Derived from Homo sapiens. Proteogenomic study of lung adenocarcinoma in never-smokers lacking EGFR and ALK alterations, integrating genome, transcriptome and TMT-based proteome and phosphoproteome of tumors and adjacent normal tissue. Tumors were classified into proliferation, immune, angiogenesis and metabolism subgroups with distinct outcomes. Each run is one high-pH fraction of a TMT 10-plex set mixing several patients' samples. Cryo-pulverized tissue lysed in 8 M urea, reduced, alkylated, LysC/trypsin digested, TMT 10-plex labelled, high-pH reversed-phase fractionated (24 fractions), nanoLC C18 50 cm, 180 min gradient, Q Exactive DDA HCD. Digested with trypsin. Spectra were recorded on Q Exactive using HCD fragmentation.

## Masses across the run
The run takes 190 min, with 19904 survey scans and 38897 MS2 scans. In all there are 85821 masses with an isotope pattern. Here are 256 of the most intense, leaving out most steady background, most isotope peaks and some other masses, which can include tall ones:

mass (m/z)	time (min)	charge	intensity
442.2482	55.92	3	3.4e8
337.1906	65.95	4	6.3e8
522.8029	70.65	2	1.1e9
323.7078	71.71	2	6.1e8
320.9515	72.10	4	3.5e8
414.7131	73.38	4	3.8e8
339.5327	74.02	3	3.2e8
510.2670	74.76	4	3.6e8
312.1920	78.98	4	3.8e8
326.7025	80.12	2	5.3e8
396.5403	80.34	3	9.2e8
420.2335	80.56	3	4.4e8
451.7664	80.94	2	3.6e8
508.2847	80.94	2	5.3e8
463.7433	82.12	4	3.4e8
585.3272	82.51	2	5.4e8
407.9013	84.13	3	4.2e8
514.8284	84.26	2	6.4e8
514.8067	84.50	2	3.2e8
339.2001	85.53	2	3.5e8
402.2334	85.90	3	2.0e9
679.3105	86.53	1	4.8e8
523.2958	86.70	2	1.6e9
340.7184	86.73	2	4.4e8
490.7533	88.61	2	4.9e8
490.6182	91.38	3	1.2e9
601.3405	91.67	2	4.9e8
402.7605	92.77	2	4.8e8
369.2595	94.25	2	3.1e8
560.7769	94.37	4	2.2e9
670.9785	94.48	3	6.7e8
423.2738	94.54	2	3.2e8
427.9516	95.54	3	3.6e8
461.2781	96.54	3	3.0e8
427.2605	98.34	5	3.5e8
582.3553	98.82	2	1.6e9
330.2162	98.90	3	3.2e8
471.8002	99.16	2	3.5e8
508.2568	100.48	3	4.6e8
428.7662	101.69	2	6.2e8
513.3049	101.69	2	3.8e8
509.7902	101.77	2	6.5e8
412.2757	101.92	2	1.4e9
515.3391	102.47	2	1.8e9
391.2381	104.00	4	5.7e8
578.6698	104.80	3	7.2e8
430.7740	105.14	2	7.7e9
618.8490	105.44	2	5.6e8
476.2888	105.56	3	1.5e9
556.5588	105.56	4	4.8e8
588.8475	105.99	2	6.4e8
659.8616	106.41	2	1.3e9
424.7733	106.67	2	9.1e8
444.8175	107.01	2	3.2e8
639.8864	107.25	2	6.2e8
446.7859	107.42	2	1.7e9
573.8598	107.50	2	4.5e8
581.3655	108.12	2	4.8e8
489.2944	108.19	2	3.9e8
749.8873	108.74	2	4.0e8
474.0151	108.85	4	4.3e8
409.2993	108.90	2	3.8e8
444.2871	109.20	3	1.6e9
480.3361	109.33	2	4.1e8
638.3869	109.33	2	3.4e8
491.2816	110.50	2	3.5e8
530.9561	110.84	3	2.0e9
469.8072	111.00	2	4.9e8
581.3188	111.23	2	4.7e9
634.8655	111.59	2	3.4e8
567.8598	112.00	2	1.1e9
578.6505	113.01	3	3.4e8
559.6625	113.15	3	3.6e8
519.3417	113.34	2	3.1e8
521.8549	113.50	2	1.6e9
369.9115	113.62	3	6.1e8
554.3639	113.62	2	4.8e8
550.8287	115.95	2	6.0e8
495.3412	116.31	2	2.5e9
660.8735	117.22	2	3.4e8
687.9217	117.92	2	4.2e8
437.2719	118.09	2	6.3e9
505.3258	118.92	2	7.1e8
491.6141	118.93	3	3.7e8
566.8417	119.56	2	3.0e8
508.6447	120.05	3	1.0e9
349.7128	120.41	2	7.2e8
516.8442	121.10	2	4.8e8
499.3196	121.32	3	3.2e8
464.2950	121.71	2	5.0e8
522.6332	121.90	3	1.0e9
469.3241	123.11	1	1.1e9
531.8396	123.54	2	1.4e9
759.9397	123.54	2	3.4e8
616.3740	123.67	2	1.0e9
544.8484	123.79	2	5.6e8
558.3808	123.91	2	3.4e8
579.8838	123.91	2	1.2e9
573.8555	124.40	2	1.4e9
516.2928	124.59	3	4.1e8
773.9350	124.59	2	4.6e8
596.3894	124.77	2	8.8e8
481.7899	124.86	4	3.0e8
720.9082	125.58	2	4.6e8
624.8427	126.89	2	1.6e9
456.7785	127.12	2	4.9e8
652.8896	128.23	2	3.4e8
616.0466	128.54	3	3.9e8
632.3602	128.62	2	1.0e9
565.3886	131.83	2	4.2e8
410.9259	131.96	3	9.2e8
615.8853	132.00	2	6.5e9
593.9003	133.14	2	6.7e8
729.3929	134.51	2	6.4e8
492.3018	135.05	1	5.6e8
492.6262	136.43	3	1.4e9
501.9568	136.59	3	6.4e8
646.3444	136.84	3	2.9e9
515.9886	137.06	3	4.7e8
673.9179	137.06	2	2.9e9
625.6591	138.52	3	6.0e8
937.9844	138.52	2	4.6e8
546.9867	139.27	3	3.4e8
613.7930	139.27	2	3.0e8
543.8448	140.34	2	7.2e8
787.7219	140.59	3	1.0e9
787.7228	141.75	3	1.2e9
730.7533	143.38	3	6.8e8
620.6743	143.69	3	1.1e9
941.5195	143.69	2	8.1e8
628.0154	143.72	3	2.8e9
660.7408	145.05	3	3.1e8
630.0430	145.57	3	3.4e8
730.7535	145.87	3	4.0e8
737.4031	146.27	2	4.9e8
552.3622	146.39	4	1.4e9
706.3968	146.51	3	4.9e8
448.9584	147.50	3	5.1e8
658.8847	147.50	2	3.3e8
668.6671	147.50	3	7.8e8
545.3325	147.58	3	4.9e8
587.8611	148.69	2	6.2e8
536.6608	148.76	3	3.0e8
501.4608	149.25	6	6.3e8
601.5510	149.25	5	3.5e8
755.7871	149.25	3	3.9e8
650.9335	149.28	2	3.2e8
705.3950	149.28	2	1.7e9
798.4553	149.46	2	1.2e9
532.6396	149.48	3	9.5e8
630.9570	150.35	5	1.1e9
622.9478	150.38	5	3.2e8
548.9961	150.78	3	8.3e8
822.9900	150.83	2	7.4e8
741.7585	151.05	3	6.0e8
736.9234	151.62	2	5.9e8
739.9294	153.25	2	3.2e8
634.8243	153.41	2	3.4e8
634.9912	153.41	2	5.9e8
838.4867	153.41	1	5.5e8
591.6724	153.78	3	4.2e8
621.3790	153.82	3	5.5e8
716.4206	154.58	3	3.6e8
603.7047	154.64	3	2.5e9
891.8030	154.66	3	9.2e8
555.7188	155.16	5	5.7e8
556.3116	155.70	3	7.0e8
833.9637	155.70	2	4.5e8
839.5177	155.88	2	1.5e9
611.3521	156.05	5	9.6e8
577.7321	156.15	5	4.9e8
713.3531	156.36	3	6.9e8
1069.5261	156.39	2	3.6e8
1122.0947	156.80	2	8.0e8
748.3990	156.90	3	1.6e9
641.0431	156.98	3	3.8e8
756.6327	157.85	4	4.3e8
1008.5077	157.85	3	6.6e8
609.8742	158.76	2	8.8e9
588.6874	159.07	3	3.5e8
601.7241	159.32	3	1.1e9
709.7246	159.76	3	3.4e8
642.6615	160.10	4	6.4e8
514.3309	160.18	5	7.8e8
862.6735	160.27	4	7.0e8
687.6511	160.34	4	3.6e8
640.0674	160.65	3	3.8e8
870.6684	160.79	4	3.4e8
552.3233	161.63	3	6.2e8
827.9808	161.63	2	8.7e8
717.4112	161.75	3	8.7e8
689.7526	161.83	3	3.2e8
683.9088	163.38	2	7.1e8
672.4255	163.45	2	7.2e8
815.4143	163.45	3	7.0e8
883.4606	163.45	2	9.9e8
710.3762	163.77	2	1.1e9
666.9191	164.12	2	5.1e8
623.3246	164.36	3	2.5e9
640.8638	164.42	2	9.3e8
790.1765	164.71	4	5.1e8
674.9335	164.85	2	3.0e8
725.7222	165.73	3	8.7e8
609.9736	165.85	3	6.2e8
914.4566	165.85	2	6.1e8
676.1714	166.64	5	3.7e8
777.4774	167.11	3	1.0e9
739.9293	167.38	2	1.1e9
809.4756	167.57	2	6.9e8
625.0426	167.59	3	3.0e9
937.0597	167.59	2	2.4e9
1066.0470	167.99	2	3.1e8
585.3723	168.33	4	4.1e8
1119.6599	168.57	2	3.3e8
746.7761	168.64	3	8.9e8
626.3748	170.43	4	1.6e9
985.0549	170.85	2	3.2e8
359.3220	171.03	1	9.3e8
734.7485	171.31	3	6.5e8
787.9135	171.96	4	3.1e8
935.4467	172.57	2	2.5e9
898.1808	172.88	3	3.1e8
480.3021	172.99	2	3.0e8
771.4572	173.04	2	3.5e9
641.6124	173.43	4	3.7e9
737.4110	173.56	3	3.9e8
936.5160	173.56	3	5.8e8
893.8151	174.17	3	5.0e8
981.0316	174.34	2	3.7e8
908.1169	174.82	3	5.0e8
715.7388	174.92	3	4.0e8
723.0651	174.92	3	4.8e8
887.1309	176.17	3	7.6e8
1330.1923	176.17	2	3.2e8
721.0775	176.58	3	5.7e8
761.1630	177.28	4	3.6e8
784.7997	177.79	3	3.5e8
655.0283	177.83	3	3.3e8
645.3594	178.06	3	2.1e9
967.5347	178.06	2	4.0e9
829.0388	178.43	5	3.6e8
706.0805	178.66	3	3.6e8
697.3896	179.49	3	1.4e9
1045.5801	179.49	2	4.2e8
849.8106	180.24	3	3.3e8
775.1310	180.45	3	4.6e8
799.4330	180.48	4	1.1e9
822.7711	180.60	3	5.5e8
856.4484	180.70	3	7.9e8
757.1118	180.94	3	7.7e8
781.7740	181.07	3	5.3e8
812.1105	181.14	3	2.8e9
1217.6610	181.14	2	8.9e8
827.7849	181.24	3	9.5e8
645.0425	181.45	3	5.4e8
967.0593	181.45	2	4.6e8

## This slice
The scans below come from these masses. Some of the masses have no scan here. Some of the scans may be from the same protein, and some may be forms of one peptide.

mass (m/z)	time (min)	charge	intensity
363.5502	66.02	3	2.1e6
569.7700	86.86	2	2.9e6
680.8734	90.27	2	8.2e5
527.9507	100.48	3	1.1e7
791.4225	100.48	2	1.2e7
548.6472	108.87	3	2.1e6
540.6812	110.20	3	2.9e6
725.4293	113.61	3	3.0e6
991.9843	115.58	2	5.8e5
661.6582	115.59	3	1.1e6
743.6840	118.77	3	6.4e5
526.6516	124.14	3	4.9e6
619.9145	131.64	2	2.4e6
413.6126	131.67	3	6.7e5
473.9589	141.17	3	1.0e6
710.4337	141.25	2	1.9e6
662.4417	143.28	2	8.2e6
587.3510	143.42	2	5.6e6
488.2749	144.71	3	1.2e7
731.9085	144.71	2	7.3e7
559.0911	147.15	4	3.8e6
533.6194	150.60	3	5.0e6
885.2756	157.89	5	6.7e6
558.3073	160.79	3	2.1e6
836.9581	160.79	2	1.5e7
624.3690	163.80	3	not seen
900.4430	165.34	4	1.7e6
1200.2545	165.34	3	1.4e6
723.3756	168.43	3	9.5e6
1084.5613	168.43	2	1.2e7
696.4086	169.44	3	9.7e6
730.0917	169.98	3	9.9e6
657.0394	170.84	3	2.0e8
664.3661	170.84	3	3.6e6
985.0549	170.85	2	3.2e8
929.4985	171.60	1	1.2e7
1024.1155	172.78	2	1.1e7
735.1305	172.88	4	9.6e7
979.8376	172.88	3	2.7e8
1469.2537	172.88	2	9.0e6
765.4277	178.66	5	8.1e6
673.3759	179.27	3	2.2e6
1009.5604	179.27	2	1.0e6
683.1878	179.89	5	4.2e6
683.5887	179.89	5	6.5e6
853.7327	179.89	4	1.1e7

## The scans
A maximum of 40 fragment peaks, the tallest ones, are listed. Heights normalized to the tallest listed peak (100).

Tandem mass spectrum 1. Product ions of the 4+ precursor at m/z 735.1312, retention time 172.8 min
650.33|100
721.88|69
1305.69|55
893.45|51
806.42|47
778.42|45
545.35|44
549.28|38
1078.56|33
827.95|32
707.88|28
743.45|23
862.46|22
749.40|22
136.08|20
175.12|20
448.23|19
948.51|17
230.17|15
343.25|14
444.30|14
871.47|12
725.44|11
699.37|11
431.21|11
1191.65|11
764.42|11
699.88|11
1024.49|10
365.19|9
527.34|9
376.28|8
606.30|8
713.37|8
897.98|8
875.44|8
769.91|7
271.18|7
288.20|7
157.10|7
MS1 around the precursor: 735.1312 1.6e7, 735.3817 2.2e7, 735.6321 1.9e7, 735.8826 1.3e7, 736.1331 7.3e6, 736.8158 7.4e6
What it could be: {"[TMT6plex]-LTTPTYGDLNHLVSATMSGVTTC[Carbamidomethyl]LR": "confident"}
Protein: Tubulin beta chain (TUBB, P07437) (or a close relative)
Peaks accounted for:
175.12,y1+
288.20,y2+
448.23,y3+
549.28,y4+
650.33,y5+
749.40,y6+
806.42,y7+
893.45,y8+
1024.49,y9+
343.25,b1+
444.30,b2+
545.35,b3+
743.45,b5+
1078.56,b8+
1191.65,b9+
1305.69,b10+
721.88,b11++
778.42,b12++
827.95,b13++
871.47,b14++
271.18,y2-NH3+
431.21,y3-NH3+
875.44,y8-H2O+
527.34,b3-H2O+
725.44,b5-H2O+
713.37,b11-NH3++
769.91,b12-NH3++
862.46,b14-H2O++
897.98,b15-H2O++
948.51,b16-H2O++
157.10,internal-GV
365.19,internal-LNH
136.08,imm Y
230.17,whole tag

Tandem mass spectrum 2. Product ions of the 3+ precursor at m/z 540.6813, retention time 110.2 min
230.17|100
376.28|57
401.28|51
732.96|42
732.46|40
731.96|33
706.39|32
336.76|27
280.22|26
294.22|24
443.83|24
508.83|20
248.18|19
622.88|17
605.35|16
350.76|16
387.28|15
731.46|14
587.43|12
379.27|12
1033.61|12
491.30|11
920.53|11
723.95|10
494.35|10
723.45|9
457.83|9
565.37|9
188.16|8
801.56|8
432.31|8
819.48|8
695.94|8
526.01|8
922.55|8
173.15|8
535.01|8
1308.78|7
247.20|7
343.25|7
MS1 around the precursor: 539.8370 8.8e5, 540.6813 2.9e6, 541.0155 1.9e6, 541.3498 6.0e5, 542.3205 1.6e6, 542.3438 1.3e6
What it could be: {"[TMT6plex]-K[TMT6plex]ITITNDK[TMT6plex]": "confident"}
Protein: Heat shock cognate 71 kDa protein (HSPA8, P11142) (or a close relative)
Peaks accounted for:
376.28,y1+
491.30,y2+
605.35,y3+
706.39,y4+
819.48,y5+
920.53,y6+
1033.61,y7+
587.43,b1+
294.22,b1++
350.76,b2++
801.56,b3+
401.28,b3++
457.83,b4++
565.37,b6++
622.88,b7++
535.01,p-NH3+++
230.17,whole tag

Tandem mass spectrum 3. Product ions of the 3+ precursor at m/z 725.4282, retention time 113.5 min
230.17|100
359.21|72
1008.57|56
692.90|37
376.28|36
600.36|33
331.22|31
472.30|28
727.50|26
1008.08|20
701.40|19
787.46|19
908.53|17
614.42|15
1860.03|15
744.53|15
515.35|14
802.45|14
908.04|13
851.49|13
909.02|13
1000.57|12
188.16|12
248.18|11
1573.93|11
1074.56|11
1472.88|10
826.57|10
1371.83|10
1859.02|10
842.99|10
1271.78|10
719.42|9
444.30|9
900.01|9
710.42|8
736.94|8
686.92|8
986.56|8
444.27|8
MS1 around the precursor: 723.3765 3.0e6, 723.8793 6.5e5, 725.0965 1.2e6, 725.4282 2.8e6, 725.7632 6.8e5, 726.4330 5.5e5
What it could be: {"[TMT6plex]-EIQTTTGNQQVLVRK[TMT6plex] with an M+1 precursor": "confident"}
Protein: Retinol dehydrogenase 11 (RDH11, Q8TC12)
Peaks accounted for:
376.28,y1+
744.53,y4+
1371.83,y10+
1472.88,y11+
736.94,y11++
1573.93,y12+
787.46,y12++
851.49,y13++
908.04,y14++
359.21,b1+
472.30,b2+
600.36,b3+
701.40,b4+
802.45,b5+
1074.56,b8+
515.35,y2-NH3+
614.42,y3-NH3+
727.50,y4-NH3+
826.57,y5-NH3+
842.99,y13-NH3++
331.22,a1+
444.30,a2+
719.42,p-NH3+++
230.17,whole tag
908.53,y14++ M+1

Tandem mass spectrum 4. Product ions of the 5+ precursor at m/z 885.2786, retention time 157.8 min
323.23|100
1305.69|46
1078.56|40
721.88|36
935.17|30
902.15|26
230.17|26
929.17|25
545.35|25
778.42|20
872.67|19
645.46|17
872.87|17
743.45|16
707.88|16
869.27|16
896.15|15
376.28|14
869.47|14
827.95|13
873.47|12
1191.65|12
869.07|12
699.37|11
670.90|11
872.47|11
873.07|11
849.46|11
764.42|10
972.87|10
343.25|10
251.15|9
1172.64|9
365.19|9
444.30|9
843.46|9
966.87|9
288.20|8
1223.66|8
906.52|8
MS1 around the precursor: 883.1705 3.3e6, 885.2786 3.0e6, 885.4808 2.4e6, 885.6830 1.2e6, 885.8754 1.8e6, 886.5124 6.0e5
Relative to scan 1, this peptide measures about 1484.86 Da heavier. The peaks in common include that scan's b3+, b5+, b8+, b9+, b10+, b11++, b12++ and b13++.
What it could be: {"[TMT6plex]-LTTPTYGDLNHLVSATM[Oxidation]SGVTTC[Carbamidomethyl]LRFPGQLNADLRK[TMT6plex]": "fairly confident"}
Protein: Tubulin beta chain (TUBB, P07437) (or a close relative)
Peaks accounted for:
376.28,y1+
645.46,y3+
323.23,y3++
670.90,y10++
343.25,b1+
444.30,b2+
545.35,b3+
743.45,b5+
906.52,b6+
1078.56,b8+
1191.65,b9+
1305.69,b10+
721.88,b11++
778.42,b12++
827.95,b13++
1172.64,y19-H2O++
872.47,p-CH4SO^5
251.15,internal-HL
365.19,internal-LNH
230.17,whole tag
872.67,p-CH4SO^5 M+1
872.87,p-CH4SO^5 M+2
873.07,p-CH4SO^5 M+3

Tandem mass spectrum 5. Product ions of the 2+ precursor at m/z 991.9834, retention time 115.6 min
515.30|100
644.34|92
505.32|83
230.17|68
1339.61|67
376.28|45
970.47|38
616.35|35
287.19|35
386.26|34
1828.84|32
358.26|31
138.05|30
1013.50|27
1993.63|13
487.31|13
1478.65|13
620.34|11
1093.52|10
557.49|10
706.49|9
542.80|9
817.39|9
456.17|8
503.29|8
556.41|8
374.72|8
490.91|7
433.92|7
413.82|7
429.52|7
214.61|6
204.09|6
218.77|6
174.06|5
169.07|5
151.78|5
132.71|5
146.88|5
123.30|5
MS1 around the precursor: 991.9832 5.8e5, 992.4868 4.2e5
What it could be: {"[TMT6plex]-GVEEPGGDEYTDEK[TMT6plex]": "confident"}
Protein: Rho GTPase-activating protein 30 (ARHGAP30, Q7Z6I6)
Peaks accounted for:
376.28,y1+
505.32,y2+
620.34,y3+
1013.50,y6+
1339.61,y10+
287.19,b1+
386.26,b2+
515.30,b3+
644.34,b4+
970.47,b8+
1478.65,b12+
358.26,a2+
487.31,a3+
616.35,a4+
456.17,internal-PGGDE
230.17,whole tag

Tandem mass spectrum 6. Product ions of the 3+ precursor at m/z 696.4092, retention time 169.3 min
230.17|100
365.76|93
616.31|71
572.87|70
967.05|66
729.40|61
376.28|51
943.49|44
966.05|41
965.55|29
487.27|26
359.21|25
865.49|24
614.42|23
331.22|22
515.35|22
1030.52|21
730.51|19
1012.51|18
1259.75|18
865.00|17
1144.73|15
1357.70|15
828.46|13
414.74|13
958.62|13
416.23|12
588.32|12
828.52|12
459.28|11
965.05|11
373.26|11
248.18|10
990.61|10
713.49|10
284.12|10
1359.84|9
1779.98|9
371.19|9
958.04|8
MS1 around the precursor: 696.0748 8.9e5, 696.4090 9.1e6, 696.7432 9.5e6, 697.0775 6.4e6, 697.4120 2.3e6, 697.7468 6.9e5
What it could be: {"[TMT6plex]-EGAELVDSVLDVVRK[TMT6plex]": "confident"}
Protein: Tubulin beta chain (TUBB, P07437) (or a close relative)
Peaks accounted for:
376.28,y1+
730.51,y4+
365.76,y4++
958.62,y6+
1144.73,y8+
572.87,y8++
1259.75,y9+
865.00,y14++
359.21,b1+
416.23,b2+
487.27,b3+
616.31,b4+
729.40,b5+
828.46,b6+
943.49,b7+
1030.52,b8+
1357.70,b11+
515.35,y2-NH3+
614.42,y3-NH3+
713.49,y4-NH3+
828.52,y5-NH3+
1012.51,b8-H2O+
331.22,a1+
459.28,a3+
588.32,a4+
371.19,internal-GAEL
230.17,whole tag

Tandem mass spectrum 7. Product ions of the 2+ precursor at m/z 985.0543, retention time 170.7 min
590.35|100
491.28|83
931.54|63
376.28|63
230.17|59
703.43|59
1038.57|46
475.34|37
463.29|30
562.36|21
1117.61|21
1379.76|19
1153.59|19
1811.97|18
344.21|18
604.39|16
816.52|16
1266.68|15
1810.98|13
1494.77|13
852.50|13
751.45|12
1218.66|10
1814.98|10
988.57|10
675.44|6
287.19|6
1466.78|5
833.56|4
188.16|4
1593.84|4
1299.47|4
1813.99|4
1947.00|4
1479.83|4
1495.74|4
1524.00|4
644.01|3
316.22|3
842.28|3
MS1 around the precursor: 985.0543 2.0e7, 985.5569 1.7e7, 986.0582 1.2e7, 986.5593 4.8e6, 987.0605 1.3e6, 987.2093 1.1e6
What it could be: {"[TMT6plex]-GGFVLLDGETFEVK[TMT6plex]": "confident"}
Protein: Methanethiol oxidase (SELENBP1, Q13228)
Peaks accounted for:
376.28,y1+
475.34,y2+
604.39,y3+
751.45,y4+
852.50,y5+
1038.57,y7+
1153.59,y8+
1266.68,y9+
1379.76,y10+
287.19,b1+
344.21,b2+
491.28,b3+
590.35,b4+
703.43,b5+
816.52,b6+
931.54,b7+
988.57,b8+
1117.61,b9+
1218.66,b10+
1494.77,b12+
1593.84,b13+
316.22,a2+
463.29,a3+
562.36,a4+
675.44,a5+
1466.78,a12+
230.17,whole tag

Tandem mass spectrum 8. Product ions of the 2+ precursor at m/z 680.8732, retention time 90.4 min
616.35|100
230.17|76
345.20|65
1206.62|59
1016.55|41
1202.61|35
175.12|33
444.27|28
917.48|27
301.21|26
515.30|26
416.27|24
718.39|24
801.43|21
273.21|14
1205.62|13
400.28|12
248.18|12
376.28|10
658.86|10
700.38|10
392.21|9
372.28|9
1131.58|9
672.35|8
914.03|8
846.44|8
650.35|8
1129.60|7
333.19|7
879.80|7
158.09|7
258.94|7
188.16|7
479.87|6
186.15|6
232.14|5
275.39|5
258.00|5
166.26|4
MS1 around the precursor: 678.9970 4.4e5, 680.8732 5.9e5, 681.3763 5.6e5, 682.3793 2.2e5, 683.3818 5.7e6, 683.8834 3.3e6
What it could be: {"[TMT6plex]-DVAQGTQVTGR": "confident"}
Protein: Proliferation-associated protein 2G4 (PA2G4, Q9UQ80)
Peaks accounted for:
175.12,y1+
232.14,y2+
333.19,y3+
718.39,y7+
846.44,y8+
917.48,y9+
1016.55,y10+
345.20,b1+
444.27,b2+
515.30,b3+
700.38,b5+
801.43,b6+
1129.60,b9+
158.09,y1-NH3+
416.27,a2+
230.17,whole tag

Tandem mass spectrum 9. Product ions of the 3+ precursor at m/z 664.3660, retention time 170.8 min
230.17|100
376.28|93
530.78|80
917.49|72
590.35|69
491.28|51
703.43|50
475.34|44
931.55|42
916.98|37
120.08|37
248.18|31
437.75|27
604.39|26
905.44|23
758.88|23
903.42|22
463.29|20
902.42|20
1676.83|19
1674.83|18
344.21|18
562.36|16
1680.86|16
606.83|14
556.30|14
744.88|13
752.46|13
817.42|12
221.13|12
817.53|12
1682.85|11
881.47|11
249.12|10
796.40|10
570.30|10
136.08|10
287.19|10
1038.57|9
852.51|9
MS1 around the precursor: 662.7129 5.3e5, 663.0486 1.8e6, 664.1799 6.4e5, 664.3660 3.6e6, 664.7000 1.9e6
Relative to scan 7, the neutral mass is about 21.98 Da heavier. Recurring here: that scan's b3+, b4+, b5+, y1+, y2+, y3+, y5+ and y7+.
What it could be: {"[TMT6plex]-GGFVLLDGETFEVK[TMT6plex] with a sodium ion in place of a proton (+21.982 Da) (unlocalised)": "fairly confident"}
Protein: Methanethiol oxidase (SELENBP1, Q13228)
Peaks accounted for:
376.28,y1+
475.34,y2+
604.39,y3+
852.51,y5+
1038.57,y7+
287.19,b1+
344.21,b2+
491.28,b3+
590.35,b4+
703.43,b5+
463.29,a3+
562.36,a4+
120.08,imm F
230.17,whole tag

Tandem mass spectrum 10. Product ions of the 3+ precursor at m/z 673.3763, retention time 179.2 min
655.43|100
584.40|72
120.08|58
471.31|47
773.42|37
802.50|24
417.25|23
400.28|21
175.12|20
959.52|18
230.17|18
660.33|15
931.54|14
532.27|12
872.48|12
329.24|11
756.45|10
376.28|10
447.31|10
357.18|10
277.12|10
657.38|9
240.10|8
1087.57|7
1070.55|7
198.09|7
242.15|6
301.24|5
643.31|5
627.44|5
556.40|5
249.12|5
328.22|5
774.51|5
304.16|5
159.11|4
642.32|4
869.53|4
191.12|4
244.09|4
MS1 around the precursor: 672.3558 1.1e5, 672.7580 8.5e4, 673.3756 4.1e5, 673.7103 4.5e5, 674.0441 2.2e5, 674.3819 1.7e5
What it could be: {"[TMT6plex]-VAALAFEQSVLQDLER": "confident"}
Protein: Ras-related protein Rab-36 (RAB36, O95755)
Peaks accounted for:
175.12,y1+
304.16,y2+
417.25,y3+
532.27,y4+
660.33,y5+
773.42,y6+
872.48,y7+
959.52,y8+
1087.57,y9+
329.24,b1+
400.28,b2+
471.31,b3+
584.40,b4+
655.43,b5+
802.50,b6+
931.54,b7+
642.32,y5-H2O+
643.31,y5-NH3+
1070.55,y9-NH3+
301.24,a1+
556.40,a4+
627.44,a5+
774.51,a6+
242.15,internal-LQ
244.09,internal-QD
249.12,internal-FE-CO
277.12,internal-FE
357.18,internal-LQD
120.08,imm F
230.17,whole tag

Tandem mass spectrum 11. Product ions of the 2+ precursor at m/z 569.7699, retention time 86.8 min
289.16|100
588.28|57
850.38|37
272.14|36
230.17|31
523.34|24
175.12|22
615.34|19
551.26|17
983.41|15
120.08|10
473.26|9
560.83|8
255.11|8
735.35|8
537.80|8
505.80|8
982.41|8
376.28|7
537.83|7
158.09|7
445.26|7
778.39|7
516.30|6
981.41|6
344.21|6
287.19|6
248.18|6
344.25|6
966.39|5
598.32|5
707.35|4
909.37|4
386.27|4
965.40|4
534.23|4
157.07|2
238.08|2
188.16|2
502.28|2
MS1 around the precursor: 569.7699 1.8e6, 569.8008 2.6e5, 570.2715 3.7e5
What it could be: {"[TMT6plex]-GGEDFDNR": "confident"}
Protein: Heat shock cognate 71 kDa protein (HSPA8, P11142) (or a close relative)
Peaks accounted for:
175.12,y1+
289.16,y2+
551.26,y4+
287.19,b1+
344.21,b2+
473.26,b3+
588.28,b4+
735.35,b5+
850.38,b6+
158.09,y1-NH3+
272.14,y2-NH3+
534.23,y4-NH3+
445.26,a3+
707.35,a5+
120.08,imm F
230.17,whole tag

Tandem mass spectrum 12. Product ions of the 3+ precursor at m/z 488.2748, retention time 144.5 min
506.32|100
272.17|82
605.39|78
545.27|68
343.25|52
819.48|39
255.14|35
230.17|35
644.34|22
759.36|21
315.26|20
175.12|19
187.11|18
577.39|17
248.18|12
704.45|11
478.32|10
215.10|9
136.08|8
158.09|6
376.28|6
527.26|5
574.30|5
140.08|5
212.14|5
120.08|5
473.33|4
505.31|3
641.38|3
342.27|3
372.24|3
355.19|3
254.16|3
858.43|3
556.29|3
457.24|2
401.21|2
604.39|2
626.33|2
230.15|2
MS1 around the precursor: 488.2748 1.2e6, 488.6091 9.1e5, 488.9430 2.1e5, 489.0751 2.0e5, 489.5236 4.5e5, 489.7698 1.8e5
What it could be: {"[TMT6plex]-IYVVDVGSEPR": "confident"}
Protein: Methanethiol oxidase (SELENBP1, Q13228)
Peaks accounted for:
175.12,y1+
272.17,y2+
401.21,y3+
545.27,y5+
644.34,y6+
759.36,y7+
858.43,y8+
343.25,b1+
506.32,b2+
605.39,b3+
704.45,b4+
819.48,b5+
158.09,y1-NH3+
254.16,y2-H2O+
255.14,y2-NH3+
527.26,y5-H2O+
626.33,y6-H2O+
315.26,a1+
478.32,a2+
577.39,a3+
187.11,internal-VD-CO
215.10,internal-VD
136.08,imm Y
230.17,whole tag

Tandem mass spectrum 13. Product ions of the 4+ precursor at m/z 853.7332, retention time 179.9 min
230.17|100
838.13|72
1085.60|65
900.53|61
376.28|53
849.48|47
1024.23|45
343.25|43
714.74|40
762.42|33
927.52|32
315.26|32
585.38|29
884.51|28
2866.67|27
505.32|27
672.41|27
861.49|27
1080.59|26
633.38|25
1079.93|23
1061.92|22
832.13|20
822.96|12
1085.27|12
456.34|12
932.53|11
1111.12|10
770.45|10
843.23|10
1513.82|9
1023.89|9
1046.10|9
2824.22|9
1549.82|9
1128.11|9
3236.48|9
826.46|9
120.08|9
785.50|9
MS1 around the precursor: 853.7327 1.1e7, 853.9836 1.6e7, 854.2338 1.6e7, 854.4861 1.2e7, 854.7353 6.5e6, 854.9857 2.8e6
What it could be: {"[TMT6plex]-LLESLDQLELRVEALREAATAVEQEK[TMT6plex]": "confident"}
Protein: BAG family molecular chaperone regulator 2 (BAG2, O95816)
Peaks accounted for:
376.28,y1+
505.32,y2+
633.38,y3+
762.42,y4+
861.49,y5+
932.53,y6+
822.96,y13++
714.74,y17+++
838.13,y20+++
1023.89,y25+++
343.25,b1+
456.34,b2+
585.38,b3+
672.41,b4+
785.50,b5+
900.53,b6+
770.45,b11++
884.51,b13++
1046.10,b16-NH3++
315.26,a1+
849.48,p-NH3++++
230.17,whole tag

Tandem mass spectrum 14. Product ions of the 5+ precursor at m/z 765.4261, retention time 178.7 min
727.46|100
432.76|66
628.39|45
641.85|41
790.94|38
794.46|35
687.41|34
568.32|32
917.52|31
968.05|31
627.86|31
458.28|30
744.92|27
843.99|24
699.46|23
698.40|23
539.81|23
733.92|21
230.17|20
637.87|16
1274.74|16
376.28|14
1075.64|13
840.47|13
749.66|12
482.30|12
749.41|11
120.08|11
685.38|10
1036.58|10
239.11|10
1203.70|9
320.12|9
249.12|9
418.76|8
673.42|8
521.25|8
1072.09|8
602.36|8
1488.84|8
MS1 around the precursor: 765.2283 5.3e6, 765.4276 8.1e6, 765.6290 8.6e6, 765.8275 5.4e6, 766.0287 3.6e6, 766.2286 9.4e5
What it could be: {"[TMT6plex]-IDLGVHVDGFIANVAHTFVVDVAQGTQVTGRK[TMT6plex] with an M+1 precursor": "confident"}
Protein: Proliferation-associated protein 2G4 (PA2G4, Q9UQ80)
Peaks accounted for:
376.28,y1+
1075.64,y8+
1203.70,y9+
602.36,y9++
1274.74,y10+
637.87,y10++
687.41,y11++
1488.84,y12+
744.92,y12++
794.46,y13++
843.99,y14++
917.52,y15++
968.05,y16++
1036.58,y17++
1072.09,y18++
458.28,b2+
628.39,b4+
727.46,b5+
432.76,b6++
482.30,b7++
539.81,b8++
568.32,b9++
641.85,b10++
698.40,b11++
733.92,b12++
790.94,b13++
840.47,b14++
673.42,y4-NH3+
699.46,a5+
239.11,internal-HT
249.12,internal-TF
320.12,internal-DGF
120.08,imm F
230.17,whole tag

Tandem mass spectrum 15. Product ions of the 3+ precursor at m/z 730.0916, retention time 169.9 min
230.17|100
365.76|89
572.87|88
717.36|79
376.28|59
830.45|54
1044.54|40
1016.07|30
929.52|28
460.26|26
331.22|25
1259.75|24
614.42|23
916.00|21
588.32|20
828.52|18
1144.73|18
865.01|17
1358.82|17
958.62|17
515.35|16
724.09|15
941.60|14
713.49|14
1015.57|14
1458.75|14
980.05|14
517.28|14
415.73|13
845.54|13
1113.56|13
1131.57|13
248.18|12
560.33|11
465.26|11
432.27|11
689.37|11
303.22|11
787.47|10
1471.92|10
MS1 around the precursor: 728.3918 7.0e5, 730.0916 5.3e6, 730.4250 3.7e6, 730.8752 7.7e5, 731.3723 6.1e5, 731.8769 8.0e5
Compared with scan 6, this peptide measures about 101.05 Da heavier. The peaks in common include that scan's y1+, y4++, y6+, y8+, y8++, y9+ and y14++. Shifted by that mass: that scan's b1+ to 460.26 (b2+ here), b2+ to 517.28 (b3+ here), b3+ to 588.32 (b4+ here), b4+ to 717.36 (b5+ here), b5+ to 830.45 (b6+ here).
What it could be: {"[TMT6plex]-TEGAELVDSVLDVVRK[TMT6plex]": "confident"}
Protein: Tubulin beta chain (TUBB, P07437) (or a close relative)
Peaks accounted for:
376.28,y1+
365.76,y4++
845.54,y5+
958.62,y6+
1144.73,y8+
572.87,y8++
1259.75,y9+
1358.82,y10+
1471.92,y11+
865.01,y14++
331.22,b1+
460.26,b2+
517.28,b3+
588.32,b4+
717.36,b5+
830.45,b6+
929.52,b7+
1044.54,b8+
1131.57,b9+
1458.75,b12+
515.35,y2-NH3+
614.42,y3-NH3+
713.49,y4-NH3+
828.52,y5-NH3+
941.60,y6-NH3+
1113.56,b9-H2O+
303.22,a1+
432.27,a2+
560.33,a4+
689.37,a5+
724.09,p-H2O+++
230.17,whole tag

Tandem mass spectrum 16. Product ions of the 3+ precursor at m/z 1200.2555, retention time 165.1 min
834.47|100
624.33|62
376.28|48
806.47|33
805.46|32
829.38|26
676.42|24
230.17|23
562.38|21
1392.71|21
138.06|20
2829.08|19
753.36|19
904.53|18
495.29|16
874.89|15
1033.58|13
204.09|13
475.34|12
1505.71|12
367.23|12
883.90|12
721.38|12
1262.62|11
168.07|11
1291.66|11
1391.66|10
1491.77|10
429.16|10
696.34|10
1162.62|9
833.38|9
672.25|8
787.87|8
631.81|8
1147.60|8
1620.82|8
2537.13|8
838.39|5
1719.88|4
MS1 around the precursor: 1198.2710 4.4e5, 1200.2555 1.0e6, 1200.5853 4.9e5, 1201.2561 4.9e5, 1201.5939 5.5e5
What it could be: {"[TMT6plex]-HGAEPLPSEDENC[Carbamidomethyl]TLVEVTEEEVENSVK[TMT6plex]": "confident"}
Protein: Calcium/calmodulin-dependent protein kinase kinase 2 (CAMKK2, Q96RR4)
Peaks accounted for:
376.28,y1+
475.34,y2+
562.38,y3+
676.42,y4+
805.46,y5+
904.53,y6+
1033.58,y7+
1162.62,y8+
1291.66,y9+
1392.71,y10+
1491.77,y11+
1620.82,y12+
1719.88,y13+
367.23,b1+
495.29,b3+
624.33,b4+
721.38,b5+
834.47,b6+
1147.60,b9+
1262.62,b10+
631.81,b10++
1391.66,b11+
696.34,b11++
1505.71,b12+
753.36,b12++
833.38,b13++
883.90,b14++
874.89,b14-H2O++
806.47,a6+
429.16,internal-PSED
672.25,internal-PSEDEN
230.17,whole tag

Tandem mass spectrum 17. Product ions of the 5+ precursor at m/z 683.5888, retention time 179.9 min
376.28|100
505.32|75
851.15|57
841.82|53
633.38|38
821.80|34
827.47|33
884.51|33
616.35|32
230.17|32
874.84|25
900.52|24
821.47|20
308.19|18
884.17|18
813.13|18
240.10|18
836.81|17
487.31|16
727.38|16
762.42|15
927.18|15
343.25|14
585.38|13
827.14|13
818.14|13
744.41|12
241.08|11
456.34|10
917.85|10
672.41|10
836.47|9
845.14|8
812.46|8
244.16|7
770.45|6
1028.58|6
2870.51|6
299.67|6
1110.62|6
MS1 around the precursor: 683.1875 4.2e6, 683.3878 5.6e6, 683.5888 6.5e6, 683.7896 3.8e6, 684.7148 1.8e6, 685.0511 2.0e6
What it could be: {"[TMT6plex]-LLESLDQLELRVEALREAATAVEQEK[TMT6plex] with an M+2 precursor": "confident"}
Protein: BAG family molecular chaperone regulator 2 (BAG2, O95816)
Peaks accounted for:
376.28,y1+
505.32,y2+
633.38,y3+
762.42,y4+
343.25,b1+
456.34,b2+
585.38,b3+
672.41,b4+
900.52,b6+
1028.58,b7+
770.45,b11++
884.51,b13++
827.47,b20+++
851.15,b21+++
884.17,b22+++
927.18,b23+++
487.31,y2-H2O+
244.16,y2-H2O++
616.35,y3-NH3+
308.19,y3-H2O++
744.41,y4-H2O+
1110.62,b17-NH3++
230.17,whole tag

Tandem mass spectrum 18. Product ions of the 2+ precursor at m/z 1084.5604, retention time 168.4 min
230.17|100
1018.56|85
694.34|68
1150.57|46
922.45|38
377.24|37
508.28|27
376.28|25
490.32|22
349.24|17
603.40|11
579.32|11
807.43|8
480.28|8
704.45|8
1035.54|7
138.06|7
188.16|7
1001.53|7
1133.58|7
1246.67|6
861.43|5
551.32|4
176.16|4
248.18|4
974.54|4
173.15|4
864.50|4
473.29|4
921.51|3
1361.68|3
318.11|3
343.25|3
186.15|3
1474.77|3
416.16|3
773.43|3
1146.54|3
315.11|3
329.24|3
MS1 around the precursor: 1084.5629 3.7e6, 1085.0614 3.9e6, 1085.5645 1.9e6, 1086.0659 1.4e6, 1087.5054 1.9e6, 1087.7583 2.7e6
What it could be: {"[TMT6plex]-FMADIDLDPGC[Carbamidomethyl]TLNK[TMT6plex]": "confident"}
Protein: Threonine--tRNA ligase 1, cytoplasmic (TARS1, P26639)
Peaks accounted for:
376.28,y1+
490.32,y2+
603.40,y3+
704.45,y4+
921.51,y6+
1018.56,y7+
1133.58,y8+
1246.67,y9+
1361.68,y10+
1474.77,y11+
377.24,b1+
508.28,b2+
579.32,b3+
694.34,b4+
807.43,b5+
922.45,b6+
1035.54,b7+
1150.57,b8+
473.29,y2-NH3+
1001.53,y7-NH3+
349.24,a1+
480.28,a2+
551.32,a3+
315.11,internal-PGC[Carbamidomethyl]
318.11,internal-MAD
416.16,internal-PGC[Carbamidomethyl]T
230.17,whole tag

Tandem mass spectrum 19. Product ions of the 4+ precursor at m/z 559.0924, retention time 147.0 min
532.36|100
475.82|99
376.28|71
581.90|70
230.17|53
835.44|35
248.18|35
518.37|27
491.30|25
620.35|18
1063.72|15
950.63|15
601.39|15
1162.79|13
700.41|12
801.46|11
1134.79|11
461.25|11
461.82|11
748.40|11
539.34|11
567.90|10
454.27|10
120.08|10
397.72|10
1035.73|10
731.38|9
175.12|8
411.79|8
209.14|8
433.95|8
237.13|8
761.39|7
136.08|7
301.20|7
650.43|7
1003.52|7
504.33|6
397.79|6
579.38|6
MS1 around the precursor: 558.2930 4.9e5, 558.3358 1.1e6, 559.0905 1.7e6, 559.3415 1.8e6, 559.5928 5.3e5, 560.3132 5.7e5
What it could be: {"[TMT6plex]-RPLILQLVHVSQEDK[TMT6plex]": "confident"}
Protein: Dynamin-1-like protein (DNM1L, O00429)
Peaks accounted for:
376.28,y1+
491.30,y2+
620.35,y3+
748.40,y4+
835.44,y5+
411.79,b5++
950.63,b6+
475.82,b6++
1063.72,b7+
532.36,b7++
1162.79,b8+
581.90,b8++
650.43,b9++
433.95,b9+++
731.38,y4-NH3+
579.38,b3-NH3+
1035.73,a7+
1134.79,a8+
209.14,internal-VH-CO
237.13,internal-VH
230.17,whole tag

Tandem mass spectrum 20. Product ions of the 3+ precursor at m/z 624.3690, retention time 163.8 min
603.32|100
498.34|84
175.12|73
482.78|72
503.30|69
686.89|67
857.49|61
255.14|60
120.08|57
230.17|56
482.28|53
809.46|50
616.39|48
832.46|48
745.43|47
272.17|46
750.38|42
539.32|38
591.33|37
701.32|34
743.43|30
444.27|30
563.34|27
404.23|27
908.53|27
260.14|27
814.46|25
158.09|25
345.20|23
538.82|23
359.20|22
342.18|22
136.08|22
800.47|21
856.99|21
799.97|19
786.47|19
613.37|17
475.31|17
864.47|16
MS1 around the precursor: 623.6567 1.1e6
What it could be: {"[TMT6plex]-SSVLESLVGRDLLPR with an M+1 precursor": "confident"}
Protein: Dynamin-1-like protein (DNM1L, O00429)
Peaks accounted for:
175.12,y1+
272.17,y2+
498.34,y4+
613.37,y5+
563.34,y10++
404.23,b2+
503.30,b3+
616.39,b4+
745.43,b5+
832.46,b6+
686.89,b11++
743.43,b12++
799.97,b13++
158.09,y1-NH3+
255.14,y2-NH3+
809.46,y7-NH3+
908.53,y8-NH3+
814.46,b6-H2O+
475.31,a3+
230.17,whole tag
800.47,b13++ M+1

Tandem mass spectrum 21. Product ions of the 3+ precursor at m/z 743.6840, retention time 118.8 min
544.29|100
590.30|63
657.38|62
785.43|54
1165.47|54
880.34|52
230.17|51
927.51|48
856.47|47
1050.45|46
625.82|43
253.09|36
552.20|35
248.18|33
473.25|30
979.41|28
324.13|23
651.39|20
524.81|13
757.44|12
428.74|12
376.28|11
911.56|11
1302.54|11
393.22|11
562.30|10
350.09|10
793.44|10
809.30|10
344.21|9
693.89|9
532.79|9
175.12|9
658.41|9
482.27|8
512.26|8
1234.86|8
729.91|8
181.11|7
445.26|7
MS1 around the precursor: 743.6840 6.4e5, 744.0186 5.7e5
What it could be: no peptide assigned

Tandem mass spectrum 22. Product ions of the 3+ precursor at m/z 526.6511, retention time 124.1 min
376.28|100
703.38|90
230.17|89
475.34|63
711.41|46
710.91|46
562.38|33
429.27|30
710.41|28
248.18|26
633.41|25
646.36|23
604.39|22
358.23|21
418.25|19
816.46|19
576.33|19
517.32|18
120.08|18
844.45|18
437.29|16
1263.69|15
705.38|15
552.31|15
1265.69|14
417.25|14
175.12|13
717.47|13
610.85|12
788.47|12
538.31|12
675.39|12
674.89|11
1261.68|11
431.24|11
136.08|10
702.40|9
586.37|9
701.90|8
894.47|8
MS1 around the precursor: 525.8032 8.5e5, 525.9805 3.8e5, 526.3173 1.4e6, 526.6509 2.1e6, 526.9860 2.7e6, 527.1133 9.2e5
What it could be: {"[TMT6plex]-QAFERLEVK[TMT6plex]": "confident"}
Protein: Threonine--tRNA ligase 1, cytoplasmic (TARS1, P26639)
Peaks accounted for:
376.28,y1+
475.34,y2+
604.39,y3+
717.47,y4+
437.29,y5++
358.23,b1+
429.27,b2+
576.33,b3+
705.38,b4+
431.24,b5++
552.31,b7++
586.37,y3-H2O+
844.45,b5-NH3+
120.08,imm F
230.17,whole tag

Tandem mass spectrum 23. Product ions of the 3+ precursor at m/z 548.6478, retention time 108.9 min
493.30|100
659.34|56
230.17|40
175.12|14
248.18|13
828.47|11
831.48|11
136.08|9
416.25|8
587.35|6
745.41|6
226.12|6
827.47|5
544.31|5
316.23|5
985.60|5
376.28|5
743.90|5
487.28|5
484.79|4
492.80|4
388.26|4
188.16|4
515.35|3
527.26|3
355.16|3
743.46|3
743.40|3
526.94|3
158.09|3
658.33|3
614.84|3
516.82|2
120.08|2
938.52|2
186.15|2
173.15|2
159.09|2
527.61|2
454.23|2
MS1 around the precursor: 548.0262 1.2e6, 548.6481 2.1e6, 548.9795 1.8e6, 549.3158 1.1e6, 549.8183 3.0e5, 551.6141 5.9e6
What it could be: {"[TMT6plex]-WAGDPQEVK[TMT6plex]R": "confident"}
Protein: 2-5A-dependent ribonuclease (RNASEL, Q05823)
Peaks accounted for:
175.12,y1+
316.23,y3++
985.60,y6+
493.30,y6++
614.84,y9++
416.25,b1+
487.28,b2+
544.31,b3+
659.34,b4+
158.09,y1-NH3+
515.35,y2-NH3+
743.46,y4-NH3+
484.79,y6-NH3++
388.26,a1+
226.12,internal-PQ
355.16,internal-PQE
454.23,internal-PQEV
159.09,imm W
230.17,whole tag

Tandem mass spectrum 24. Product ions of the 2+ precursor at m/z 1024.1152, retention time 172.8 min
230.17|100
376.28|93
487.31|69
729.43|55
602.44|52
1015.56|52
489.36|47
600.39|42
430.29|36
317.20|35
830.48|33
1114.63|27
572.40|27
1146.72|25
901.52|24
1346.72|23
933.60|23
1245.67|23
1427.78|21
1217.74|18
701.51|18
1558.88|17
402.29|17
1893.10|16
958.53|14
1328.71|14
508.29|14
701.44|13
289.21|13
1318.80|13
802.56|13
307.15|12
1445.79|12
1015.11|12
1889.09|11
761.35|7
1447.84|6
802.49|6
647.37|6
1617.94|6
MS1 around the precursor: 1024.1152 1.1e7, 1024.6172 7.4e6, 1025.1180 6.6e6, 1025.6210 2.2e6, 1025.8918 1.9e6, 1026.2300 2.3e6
What it could be: {"[TMT6plex]-SLGIETAGGVMTVLIK[TMT6plex]": "confident"}
Protein: Heat shock cognate 71 kDa protein (HSPA8, P11142)
Peaks accounted for:
376.28,y1+
489.36,y2+
602.44,y3+
701.51,y4+
802.56,y5+
933.60,y6+
1146.72,y9+
1217.74,y10+
1318.80,y11+
1447.84,y12+
1617.94,y14+
317.20,b1+
430.29,b2+
487.31,b3+
600.39,b4+
729.43,b5+
830.48,b6+
901.52,b7+
958.53,b8+
1015.56,b9+
1114.63,b10+
1245.67,b11+
1346.72,b12+
1445.79,b13+
1558.88,b14+
1328.71,b12-H2O+
1427.78,b13-H2O+
289.21,a1+
402.29,a2+
572.40,a4+
701.44,a5+
802.49,a6+
1015.11,p-H2O++
230.17,whole tag

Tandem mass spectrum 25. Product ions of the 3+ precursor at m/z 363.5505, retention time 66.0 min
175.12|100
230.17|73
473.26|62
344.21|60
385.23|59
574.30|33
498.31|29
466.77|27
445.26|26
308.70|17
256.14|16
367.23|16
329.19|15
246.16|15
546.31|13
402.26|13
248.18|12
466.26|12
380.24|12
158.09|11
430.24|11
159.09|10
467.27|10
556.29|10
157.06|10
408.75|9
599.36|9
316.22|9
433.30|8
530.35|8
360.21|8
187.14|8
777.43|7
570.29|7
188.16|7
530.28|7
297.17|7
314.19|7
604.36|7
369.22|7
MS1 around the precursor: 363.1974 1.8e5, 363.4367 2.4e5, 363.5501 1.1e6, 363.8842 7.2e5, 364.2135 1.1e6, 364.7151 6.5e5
What it could be: {"[TMT6plex]-NETIARR": "confident"}
Protein: Retinol dehydrogenase 11 (RDH11, Q8TC12)
Peaks accounted for:
175.12,y1+
402.26,y3+
308.70,y5++
344.21,b1+
473.26,b2+
574.30,b3+
158.09,y1-NH3+
314.19,y2-NH3+
385.23,y3-NH3+
498.31,y4-NH3+
599.36,y5-NH3+
556.29,b3-H2O+
316.22,a1+
445.26,a2+
546.31,a3+
230.17,whole tag

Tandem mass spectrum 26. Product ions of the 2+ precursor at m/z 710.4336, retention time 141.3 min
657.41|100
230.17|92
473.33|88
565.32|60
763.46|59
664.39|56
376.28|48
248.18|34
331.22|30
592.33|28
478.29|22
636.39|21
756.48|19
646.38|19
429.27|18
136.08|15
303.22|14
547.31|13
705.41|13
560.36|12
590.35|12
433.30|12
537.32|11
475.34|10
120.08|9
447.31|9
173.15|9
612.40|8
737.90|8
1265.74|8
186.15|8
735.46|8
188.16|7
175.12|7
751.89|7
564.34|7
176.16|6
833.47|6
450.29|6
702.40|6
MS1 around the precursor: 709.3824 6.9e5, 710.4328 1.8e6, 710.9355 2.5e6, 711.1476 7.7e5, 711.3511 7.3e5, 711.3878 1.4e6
What it could be: {"[TMT6plex]-TFSVVPSPK[TMT6plex]": "confident"}
Protein: Tubulin beta chain (TUBB, P07437) (or a close relative)
Peaks accounted for:
376.28,y1+
473.33,y2+
560.36,y3+
657.41,y4+
756.48,y5+
331.22,b1+
478.29,b2+
565.32,b3+
664.39,b4+
763.46,b5+
547.31,b3-H2O+
646.38,b4-H2O+
303.22,a1+
450.29,a2+
537.32,a3+
636.39,a4+
735.46,a5+
120.08,imm F
230.17,whole tag

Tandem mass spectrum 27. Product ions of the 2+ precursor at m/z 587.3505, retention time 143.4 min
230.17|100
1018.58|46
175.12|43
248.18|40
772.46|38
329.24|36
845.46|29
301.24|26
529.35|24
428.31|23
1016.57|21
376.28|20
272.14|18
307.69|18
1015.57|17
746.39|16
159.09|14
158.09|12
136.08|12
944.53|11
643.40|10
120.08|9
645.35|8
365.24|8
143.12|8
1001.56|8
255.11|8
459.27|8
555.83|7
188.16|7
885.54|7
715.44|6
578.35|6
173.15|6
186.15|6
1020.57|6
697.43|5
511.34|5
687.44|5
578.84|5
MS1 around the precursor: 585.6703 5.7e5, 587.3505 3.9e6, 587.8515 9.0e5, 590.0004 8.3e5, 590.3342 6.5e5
What it could be: {"[TMT6plex]-VVTWGLNR": "confident"}
Protein: L-amino-acid oxidase (IL4I1, Q96RQ9)
Peaks accounted for:
175.12,y1+
459.27,y4+
645.35,y5+
746.39,y6+
845.46,y7+
329.24,b1+
428.31,b2+
529.35,b3+
715.44,b4+
772.46,b5+
885.54,b6+
158.09,y1-NH3+
272.14,y2-NH3+
511.34,b3-H2O+
697.43,b4-H2O+
301.24,a1+
687.44,a4+
578.35,p-H2O++
578.84,p-NH3++
159.09,imm W
230.17,whole tag

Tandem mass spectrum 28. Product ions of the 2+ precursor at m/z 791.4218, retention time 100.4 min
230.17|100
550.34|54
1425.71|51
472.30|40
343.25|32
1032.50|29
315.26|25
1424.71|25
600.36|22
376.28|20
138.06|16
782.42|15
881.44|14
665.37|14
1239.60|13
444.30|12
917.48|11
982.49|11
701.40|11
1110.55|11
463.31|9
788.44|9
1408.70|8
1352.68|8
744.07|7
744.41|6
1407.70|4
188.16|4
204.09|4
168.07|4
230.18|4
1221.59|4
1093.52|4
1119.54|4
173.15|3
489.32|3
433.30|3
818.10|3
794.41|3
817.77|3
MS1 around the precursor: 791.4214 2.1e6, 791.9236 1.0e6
What it could be: {"[TMT6plex]-LEQTSEDSSK[TMT6plex]": "confident"}
Protein: 5'-nucleotidase (NT5E, P21589)
Peaks accounted for:
376.28,y1+
463.31,y2+
550.34,y3+
665.37,y4+
794.41,y5+
881.44,y6+
982.49,y7+
1110.55,y8+
1239.60,y9+
343.25,b1+
472.30,b2+
600.36,b3+
701.40,b4+
788.44,b5+
917.48,b6+
1032.50,b7+
1119.54,b8+
1093.52,y8-NH3+
1221.59,y9-H2O+
315.26,a1+
444.30,a2+
782.42,p-H2O++
230.17,whole tag

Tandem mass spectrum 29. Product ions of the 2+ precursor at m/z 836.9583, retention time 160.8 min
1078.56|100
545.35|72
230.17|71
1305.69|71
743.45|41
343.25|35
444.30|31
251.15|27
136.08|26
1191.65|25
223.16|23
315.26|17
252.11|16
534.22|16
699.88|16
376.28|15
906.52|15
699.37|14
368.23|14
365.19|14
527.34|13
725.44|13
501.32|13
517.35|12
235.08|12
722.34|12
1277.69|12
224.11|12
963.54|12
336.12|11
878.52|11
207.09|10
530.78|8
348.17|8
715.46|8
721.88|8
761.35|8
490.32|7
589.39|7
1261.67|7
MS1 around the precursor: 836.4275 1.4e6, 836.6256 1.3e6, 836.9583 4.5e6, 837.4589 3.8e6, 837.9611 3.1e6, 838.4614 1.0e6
Relative to scan 1, this peptide measures about 1264.59 Da lighter. The peaks in common include scan 1's b1+, b2+, b3+, b5+, b8+, b9+, b10+ and b11++.
What it could be: {"[TMT6plex]-LTTPTYGDLNHLV": "confident"}
Protein: Tubulin beta chain (TUBB, P07437) (or a close relative)
Peaks accounted for:
368.23,y3+
343.25,b1+
444.30,b2+
545.35,b3+
743.45,b5+
963.54,b7+
1078.56,b8+
1191.65,b9+
1305.69,b10+
721.88,b11++
527.34,b3-H2O+
725.44,b5-H2O+
315.26,a1+
517.35,a3+
715.46,a5+
1277.69,a10+
223.16,internal-HL-CO
224.11,internal-NH-CO
251.15,internal-HL
252.11,internal-NH
336.12,internal-YGD
365.19,internal-LNH
534.22,internal-PTYGD
136.08,imm Y
230.17,whole tag

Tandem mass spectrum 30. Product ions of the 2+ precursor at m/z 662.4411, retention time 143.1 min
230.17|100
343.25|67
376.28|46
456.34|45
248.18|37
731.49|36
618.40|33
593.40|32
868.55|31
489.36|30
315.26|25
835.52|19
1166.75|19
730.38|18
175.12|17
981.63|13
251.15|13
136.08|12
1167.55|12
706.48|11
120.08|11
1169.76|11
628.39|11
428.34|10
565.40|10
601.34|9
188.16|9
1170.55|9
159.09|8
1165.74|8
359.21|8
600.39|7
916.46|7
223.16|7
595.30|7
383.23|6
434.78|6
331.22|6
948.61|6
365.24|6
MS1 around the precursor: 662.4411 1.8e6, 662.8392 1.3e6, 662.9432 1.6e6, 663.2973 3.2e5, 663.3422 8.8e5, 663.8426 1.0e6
What it could be: {"[TMT6plex]-LIHLEIK[TMT6plex]": "fairly confident", "[TMT6plex]-LLHLELK[TMT6plex]": "doubtful"}
These differ only by I and L, which have the same mass.
Protein: Dual specificity mitogen-activated protein kinase kinase 1 (MAP2K1, Q02750) (or a close relative)
Peaks accounted for under the best match:
376.28,y1+
489.36,y2+
618.40,y3+
731.49,y4+
868.55,y5+
434.78,y5++
981.63,y6+
343.25,b1+
456.34,b2+
593.40,b3+
706.48,b4+
835.52,b5+
948.61,b6+
600.39,y3-H2O+
315.26,a1+
428.34,a2+
565.40,a3+
223.16,internal-IH-CO
251.15,internal-IH
230.17,whole tag

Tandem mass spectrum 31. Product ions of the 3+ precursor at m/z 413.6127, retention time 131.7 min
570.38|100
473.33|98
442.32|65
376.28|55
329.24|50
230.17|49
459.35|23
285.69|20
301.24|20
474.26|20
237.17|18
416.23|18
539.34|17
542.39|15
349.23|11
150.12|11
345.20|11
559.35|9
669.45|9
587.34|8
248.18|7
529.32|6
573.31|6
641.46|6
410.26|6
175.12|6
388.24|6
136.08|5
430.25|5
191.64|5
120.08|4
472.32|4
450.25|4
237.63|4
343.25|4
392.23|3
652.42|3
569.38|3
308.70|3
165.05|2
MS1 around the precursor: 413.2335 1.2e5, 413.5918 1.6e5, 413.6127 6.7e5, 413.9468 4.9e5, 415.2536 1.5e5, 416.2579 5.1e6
What it could be: {"[TMT6plex]-VIQVPPK[TMT6plex]": "confident"}
Protein: Methanethiol oxidase (SELENBP1, Q13228)
Peaks accounted for:
376.28,y1+
473.33,y2+
237.17,y2++
285.69,y3++
329.24,b1+
442.32,b2+
570.38,b3+
669.45,b4+
652.42,b4-NH3+
301.24,a1+
542.39,a3+
641.46,a4+
230.17,whole tag

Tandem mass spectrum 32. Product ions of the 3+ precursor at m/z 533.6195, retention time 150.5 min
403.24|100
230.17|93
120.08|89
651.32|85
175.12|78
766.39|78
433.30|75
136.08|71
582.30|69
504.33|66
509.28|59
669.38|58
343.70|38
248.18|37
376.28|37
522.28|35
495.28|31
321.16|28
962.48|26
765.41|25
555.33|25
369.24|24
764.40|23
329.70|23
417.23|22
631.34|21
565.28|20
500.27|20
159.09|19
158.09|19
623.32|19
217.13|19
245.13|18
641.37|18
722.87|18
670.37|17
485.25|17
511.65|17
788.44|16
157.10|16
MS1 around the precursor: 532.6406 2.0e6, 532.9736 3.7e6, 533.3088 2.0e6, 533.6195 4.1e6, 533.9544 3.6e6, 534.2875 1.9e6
What it could be: {"[TMT6plex]-RWNFPSPFYR": "confident"}
Protein: Tartrate-resistant acid phosphatase type 5 (ACP5, P13686)
Peaks accounted for:
175.12,y1+
485.25,y3+
582.30,y4+
766.39,y6+
343.70,b3++
417.23,b4++
509.28,b6++
631.34,b8++
158.09,y1-NH3+
321.16,y2-NH3+
565.28,y4-NH3+
555.33,b2-NH3+
500.27,b6-H2O++
217.13,internal-FP-CO
245.13,internal-FP
120.08,imm F
136.08,imm Y
159.09,imm W
230.17,whole tag

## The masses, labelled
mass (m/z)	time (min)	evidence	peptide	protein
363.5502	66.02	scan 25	[TMT6plex]-NETIARR	RDH11
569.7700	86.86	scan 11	[TMT6plex]-GGEDFDNR	HSPA8 (or a close relative)
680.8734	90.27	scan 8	[TMT6plex]-DVAQGTQVTGR	PA2G4
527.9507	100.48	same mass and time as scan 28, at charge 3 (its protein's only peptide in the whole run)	[TMT6plex]-LEQTSEDSSK[TMT6plex]	NT5E (rests on one peptide)
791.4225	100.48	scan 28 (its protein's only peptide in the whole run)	[TMT6plex]-LEQTSEDSSK[TMT6plex]	NT5E (rests on one peptide)
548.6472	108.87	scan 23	[TMT6plex]-WAGDPQEVK[TMT6plex]R	RNASEL
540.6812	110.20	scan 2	[TMT6plex]-K[TMT6plex]ITITNDK[TMT6plex]	HSPA8 (or a close relative)
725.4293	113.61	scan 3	[TMT6plex]-EIQTTTGNQQVLVRK[TMT6plex] with an M+1 precursor	RDH11
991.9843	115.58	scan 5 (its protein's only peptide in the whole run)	[TMT6plex]-GVEEPGGDEYTDEK[TMT6plex]	ARHGAP30 (rests on one peptide)
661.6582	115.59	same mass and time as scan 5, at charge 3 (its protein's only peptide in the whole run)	[TMT6plex]-GVEEPGGDEYTDEK[TMT6plex]	ARHGAP30 (rests on one peptide)
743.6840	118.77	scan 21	unknown	-
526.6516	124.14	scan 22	[TMT6plex]-QAFERLEVK[TMT6plex]	TARS1
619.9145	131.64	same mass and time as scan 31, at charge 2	[TMT6plex]-VIQVPPK[TMT6plex]	SELENBP1
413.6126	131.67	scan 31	[TMT6plex]-VIQVPPK[TMT6plex]	SELENBP1
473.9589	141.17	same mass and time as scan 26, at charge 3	[TMT6plex]-TFSVVPSPK[TMT6plex]	TUBB (or a close relative)
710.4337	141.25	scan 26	[TMT6plex]-TFSVVPSPK[TMT6plex]	TUBB (or a close relative)
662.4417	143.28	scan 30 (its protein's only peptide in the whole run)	[TMT6plex]-LIHLEIK[TMT6plex]	MAP2K1 (or a close relative) (rests on one peptide)
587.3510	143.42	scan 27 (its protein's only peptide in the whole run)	[TMT6plex]-VVTWGLNR	IL4I1 (rests on one peptide)
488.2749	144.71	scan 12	[TMT6plex]-IYVVDVGSEPR	SELENBP1
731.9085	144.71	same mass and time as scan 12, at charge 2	[TMT6plex]-IYVVDVGSEPR	SELENBP1
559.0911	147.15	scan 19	[TMT6plex]-RPLILQLVHVSQEDK[TMT6plex]	DNM1L
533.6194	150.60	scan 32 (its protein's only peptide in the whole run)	[TMT6plex]-RWNFPSPFYR	ACP5 (rests on one peptide)
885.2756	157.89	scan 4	[TMT6plex]-LTTPTYGDLNHLVSATM[Oxidation]SGVTTC[Carbamidomethyl]LRFPGQLNADLRK[TMT6plex]	TUBB (or a close relative)
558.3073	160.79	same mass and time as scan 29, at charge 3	[TMT6plex]-LTTPTYGDLNHLV	TUBB (or a close relative)
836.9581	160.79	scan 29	[TMT6plex]-LTTPTYGDLNHLV	TUBB (or a close relative)
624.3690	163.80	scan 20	[TMT6plex]-SSVLESLVGRDLLPR with an M+1 precursor	DNM1L
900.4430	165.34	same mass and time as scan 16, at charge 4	[TMT6plex]-HGAEPLPSEDENC[Carbamidomethyl]TLVEVTEEEVENSVK[TMT6plex]	CAMKK2
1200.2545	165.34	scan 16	[TMT6plex]-HGAEPLPSEDENC[Carbamidomethyl]TLVEVTEEEVENSVK[TMT6plex]	CAMKK2
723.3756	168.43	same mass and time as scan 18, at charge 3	[TMT6plex]-FMADIDLDPGC[Carbamidomethyl]TLNK[TMT6plex]	TARS1
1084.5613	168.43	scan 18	[TMT6plex]-FMADIDLDPGC[Carbamidomethyl]TLNK[TMT6plex]	TARS1
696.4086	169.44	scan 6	[TMT6plex]-EGAELVDSVLDVVRK[TMT6plex]	TUBB (or a close relative)
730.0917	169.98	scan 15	[TMT6plex]-TEGAELVDSVLDVVRK[TMT6plex]	TUBB (or a close relative)
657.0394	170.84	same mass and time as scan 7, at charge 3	[TMT6plex]-GGFVLLDGETFEVK[TMT6plex]	SELENBP1
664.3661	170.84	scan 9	[TMT6plex]-GGFVLLDGETFEVK[TMT6plex] + a sodium ion in place of a proton (+21.982 Da) (site open)	SELENBP1
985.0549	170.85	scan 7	[TMT6plex]-GGFVLLDGETFEVK[TMT6plex]	SELENBP1
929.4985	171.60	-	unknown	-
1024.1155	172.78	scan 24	[TMT6plex]-SLGIETAGGVMTVLIK[TMT6plex]	HSPA8
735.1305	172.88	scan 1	[TMT6plex]-LTTPTYGDLNHLVSATMSGVTTC[Carbamidomethyl]LR	TUBB (or a close relative)
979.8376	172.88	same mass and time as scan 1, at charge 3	[TMT6plex]-LTTPTYGDLNHLVSATMSGVTTC[Carbamidomethyl]LR	TUBB (or a close relative)
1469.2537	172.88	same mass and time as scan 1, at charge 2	[TMT6plex]-LTTPTYGDLNHLVSATMSGVTTC[Carbamidomethyl]LR	TUBB (or a close relative)
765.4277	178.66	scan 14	[TMT6plex]-IDLGVHVDGFIANVAHTFVVDVAQGTQVTGRK[TMT6plex] with an M+1 precursor	PA2G4
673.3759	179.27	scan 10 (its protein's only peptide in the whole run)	[TMT6plex]-VAALAFEQSVLQDLER	RAB36 (rests on one peptide)
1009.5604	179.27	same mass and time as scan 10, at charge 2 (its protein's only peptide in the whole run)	[TMT6plex]-VAALAFEQSVLQDLER	RAB36 (rests on one peptide)
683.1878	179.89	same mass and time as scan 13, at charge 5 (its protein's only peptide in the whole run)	[TMT6plex]-LLESLDQLELRVEALREAATAVEQEK[TMT6plex]	BAG2 (rests on one peptide)
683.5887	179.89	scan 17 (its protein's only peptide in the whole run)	[TMT6plex]-LLESLDQLELRVEALREAATAVEQEK[TMT6plex] with an M+2 precursor	BAG2 (rests on one peptide)
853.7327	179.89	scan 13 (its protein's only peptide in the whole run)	[TMT6plex]-LLESLDQLELRVEALREAATAVEQEK[TMT6plex]	BAG2 (rests on one peptide)

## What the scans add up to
- Scans 1, 4, 6, 15, 26 and 29: 6 peptides of Tubulin beta chain (TUBB, P07437). These scans cover residues 107-122, 166-174 and 217-252 of its 444 residues. Each could also come from a close relative.
- Scans 2, 11 and 24: 3 peptides of Heat shock cognate 71 kDa protein (HSPA8, P11142). These scans cover residues 229-236, 400-415 and 500-507 of its 646 residues. 2 of the peptides could also come from a close relative.
- Scans 3 and 25: 2 peptides of Retinol dehydrogenase 11 (RDH11, Q8TC12). These scans cover residues 84-98 and 298-304 of its 318 residues.
- Scans 7, 9, 12 and 31: 3 peptides of Methanethiol oxidase (SELENBP1, Q13228). These scans cover residues 104-114, 161-174 and 290-296 of its 472 residues.
- Scans 8 and 14: 2 peptides of Proliferation-associated protein 2G4 (PA2G4, Q9UQ80). These scans cover residues 108-139 of its 394 residues.
- Scans 18 and 22: 2 peptides of Threonine--tRNA ligase 1, cytoplasmic (TARS1, P26639). These scans cover residues 214-222 and 646-660 of its 723 residues.
- Scans 19 and 20: 2 peptides of Dynamin-1-like protein (DNM1L, O00429). These scans cover residues 39-53 and 61-75 of its 736 residues.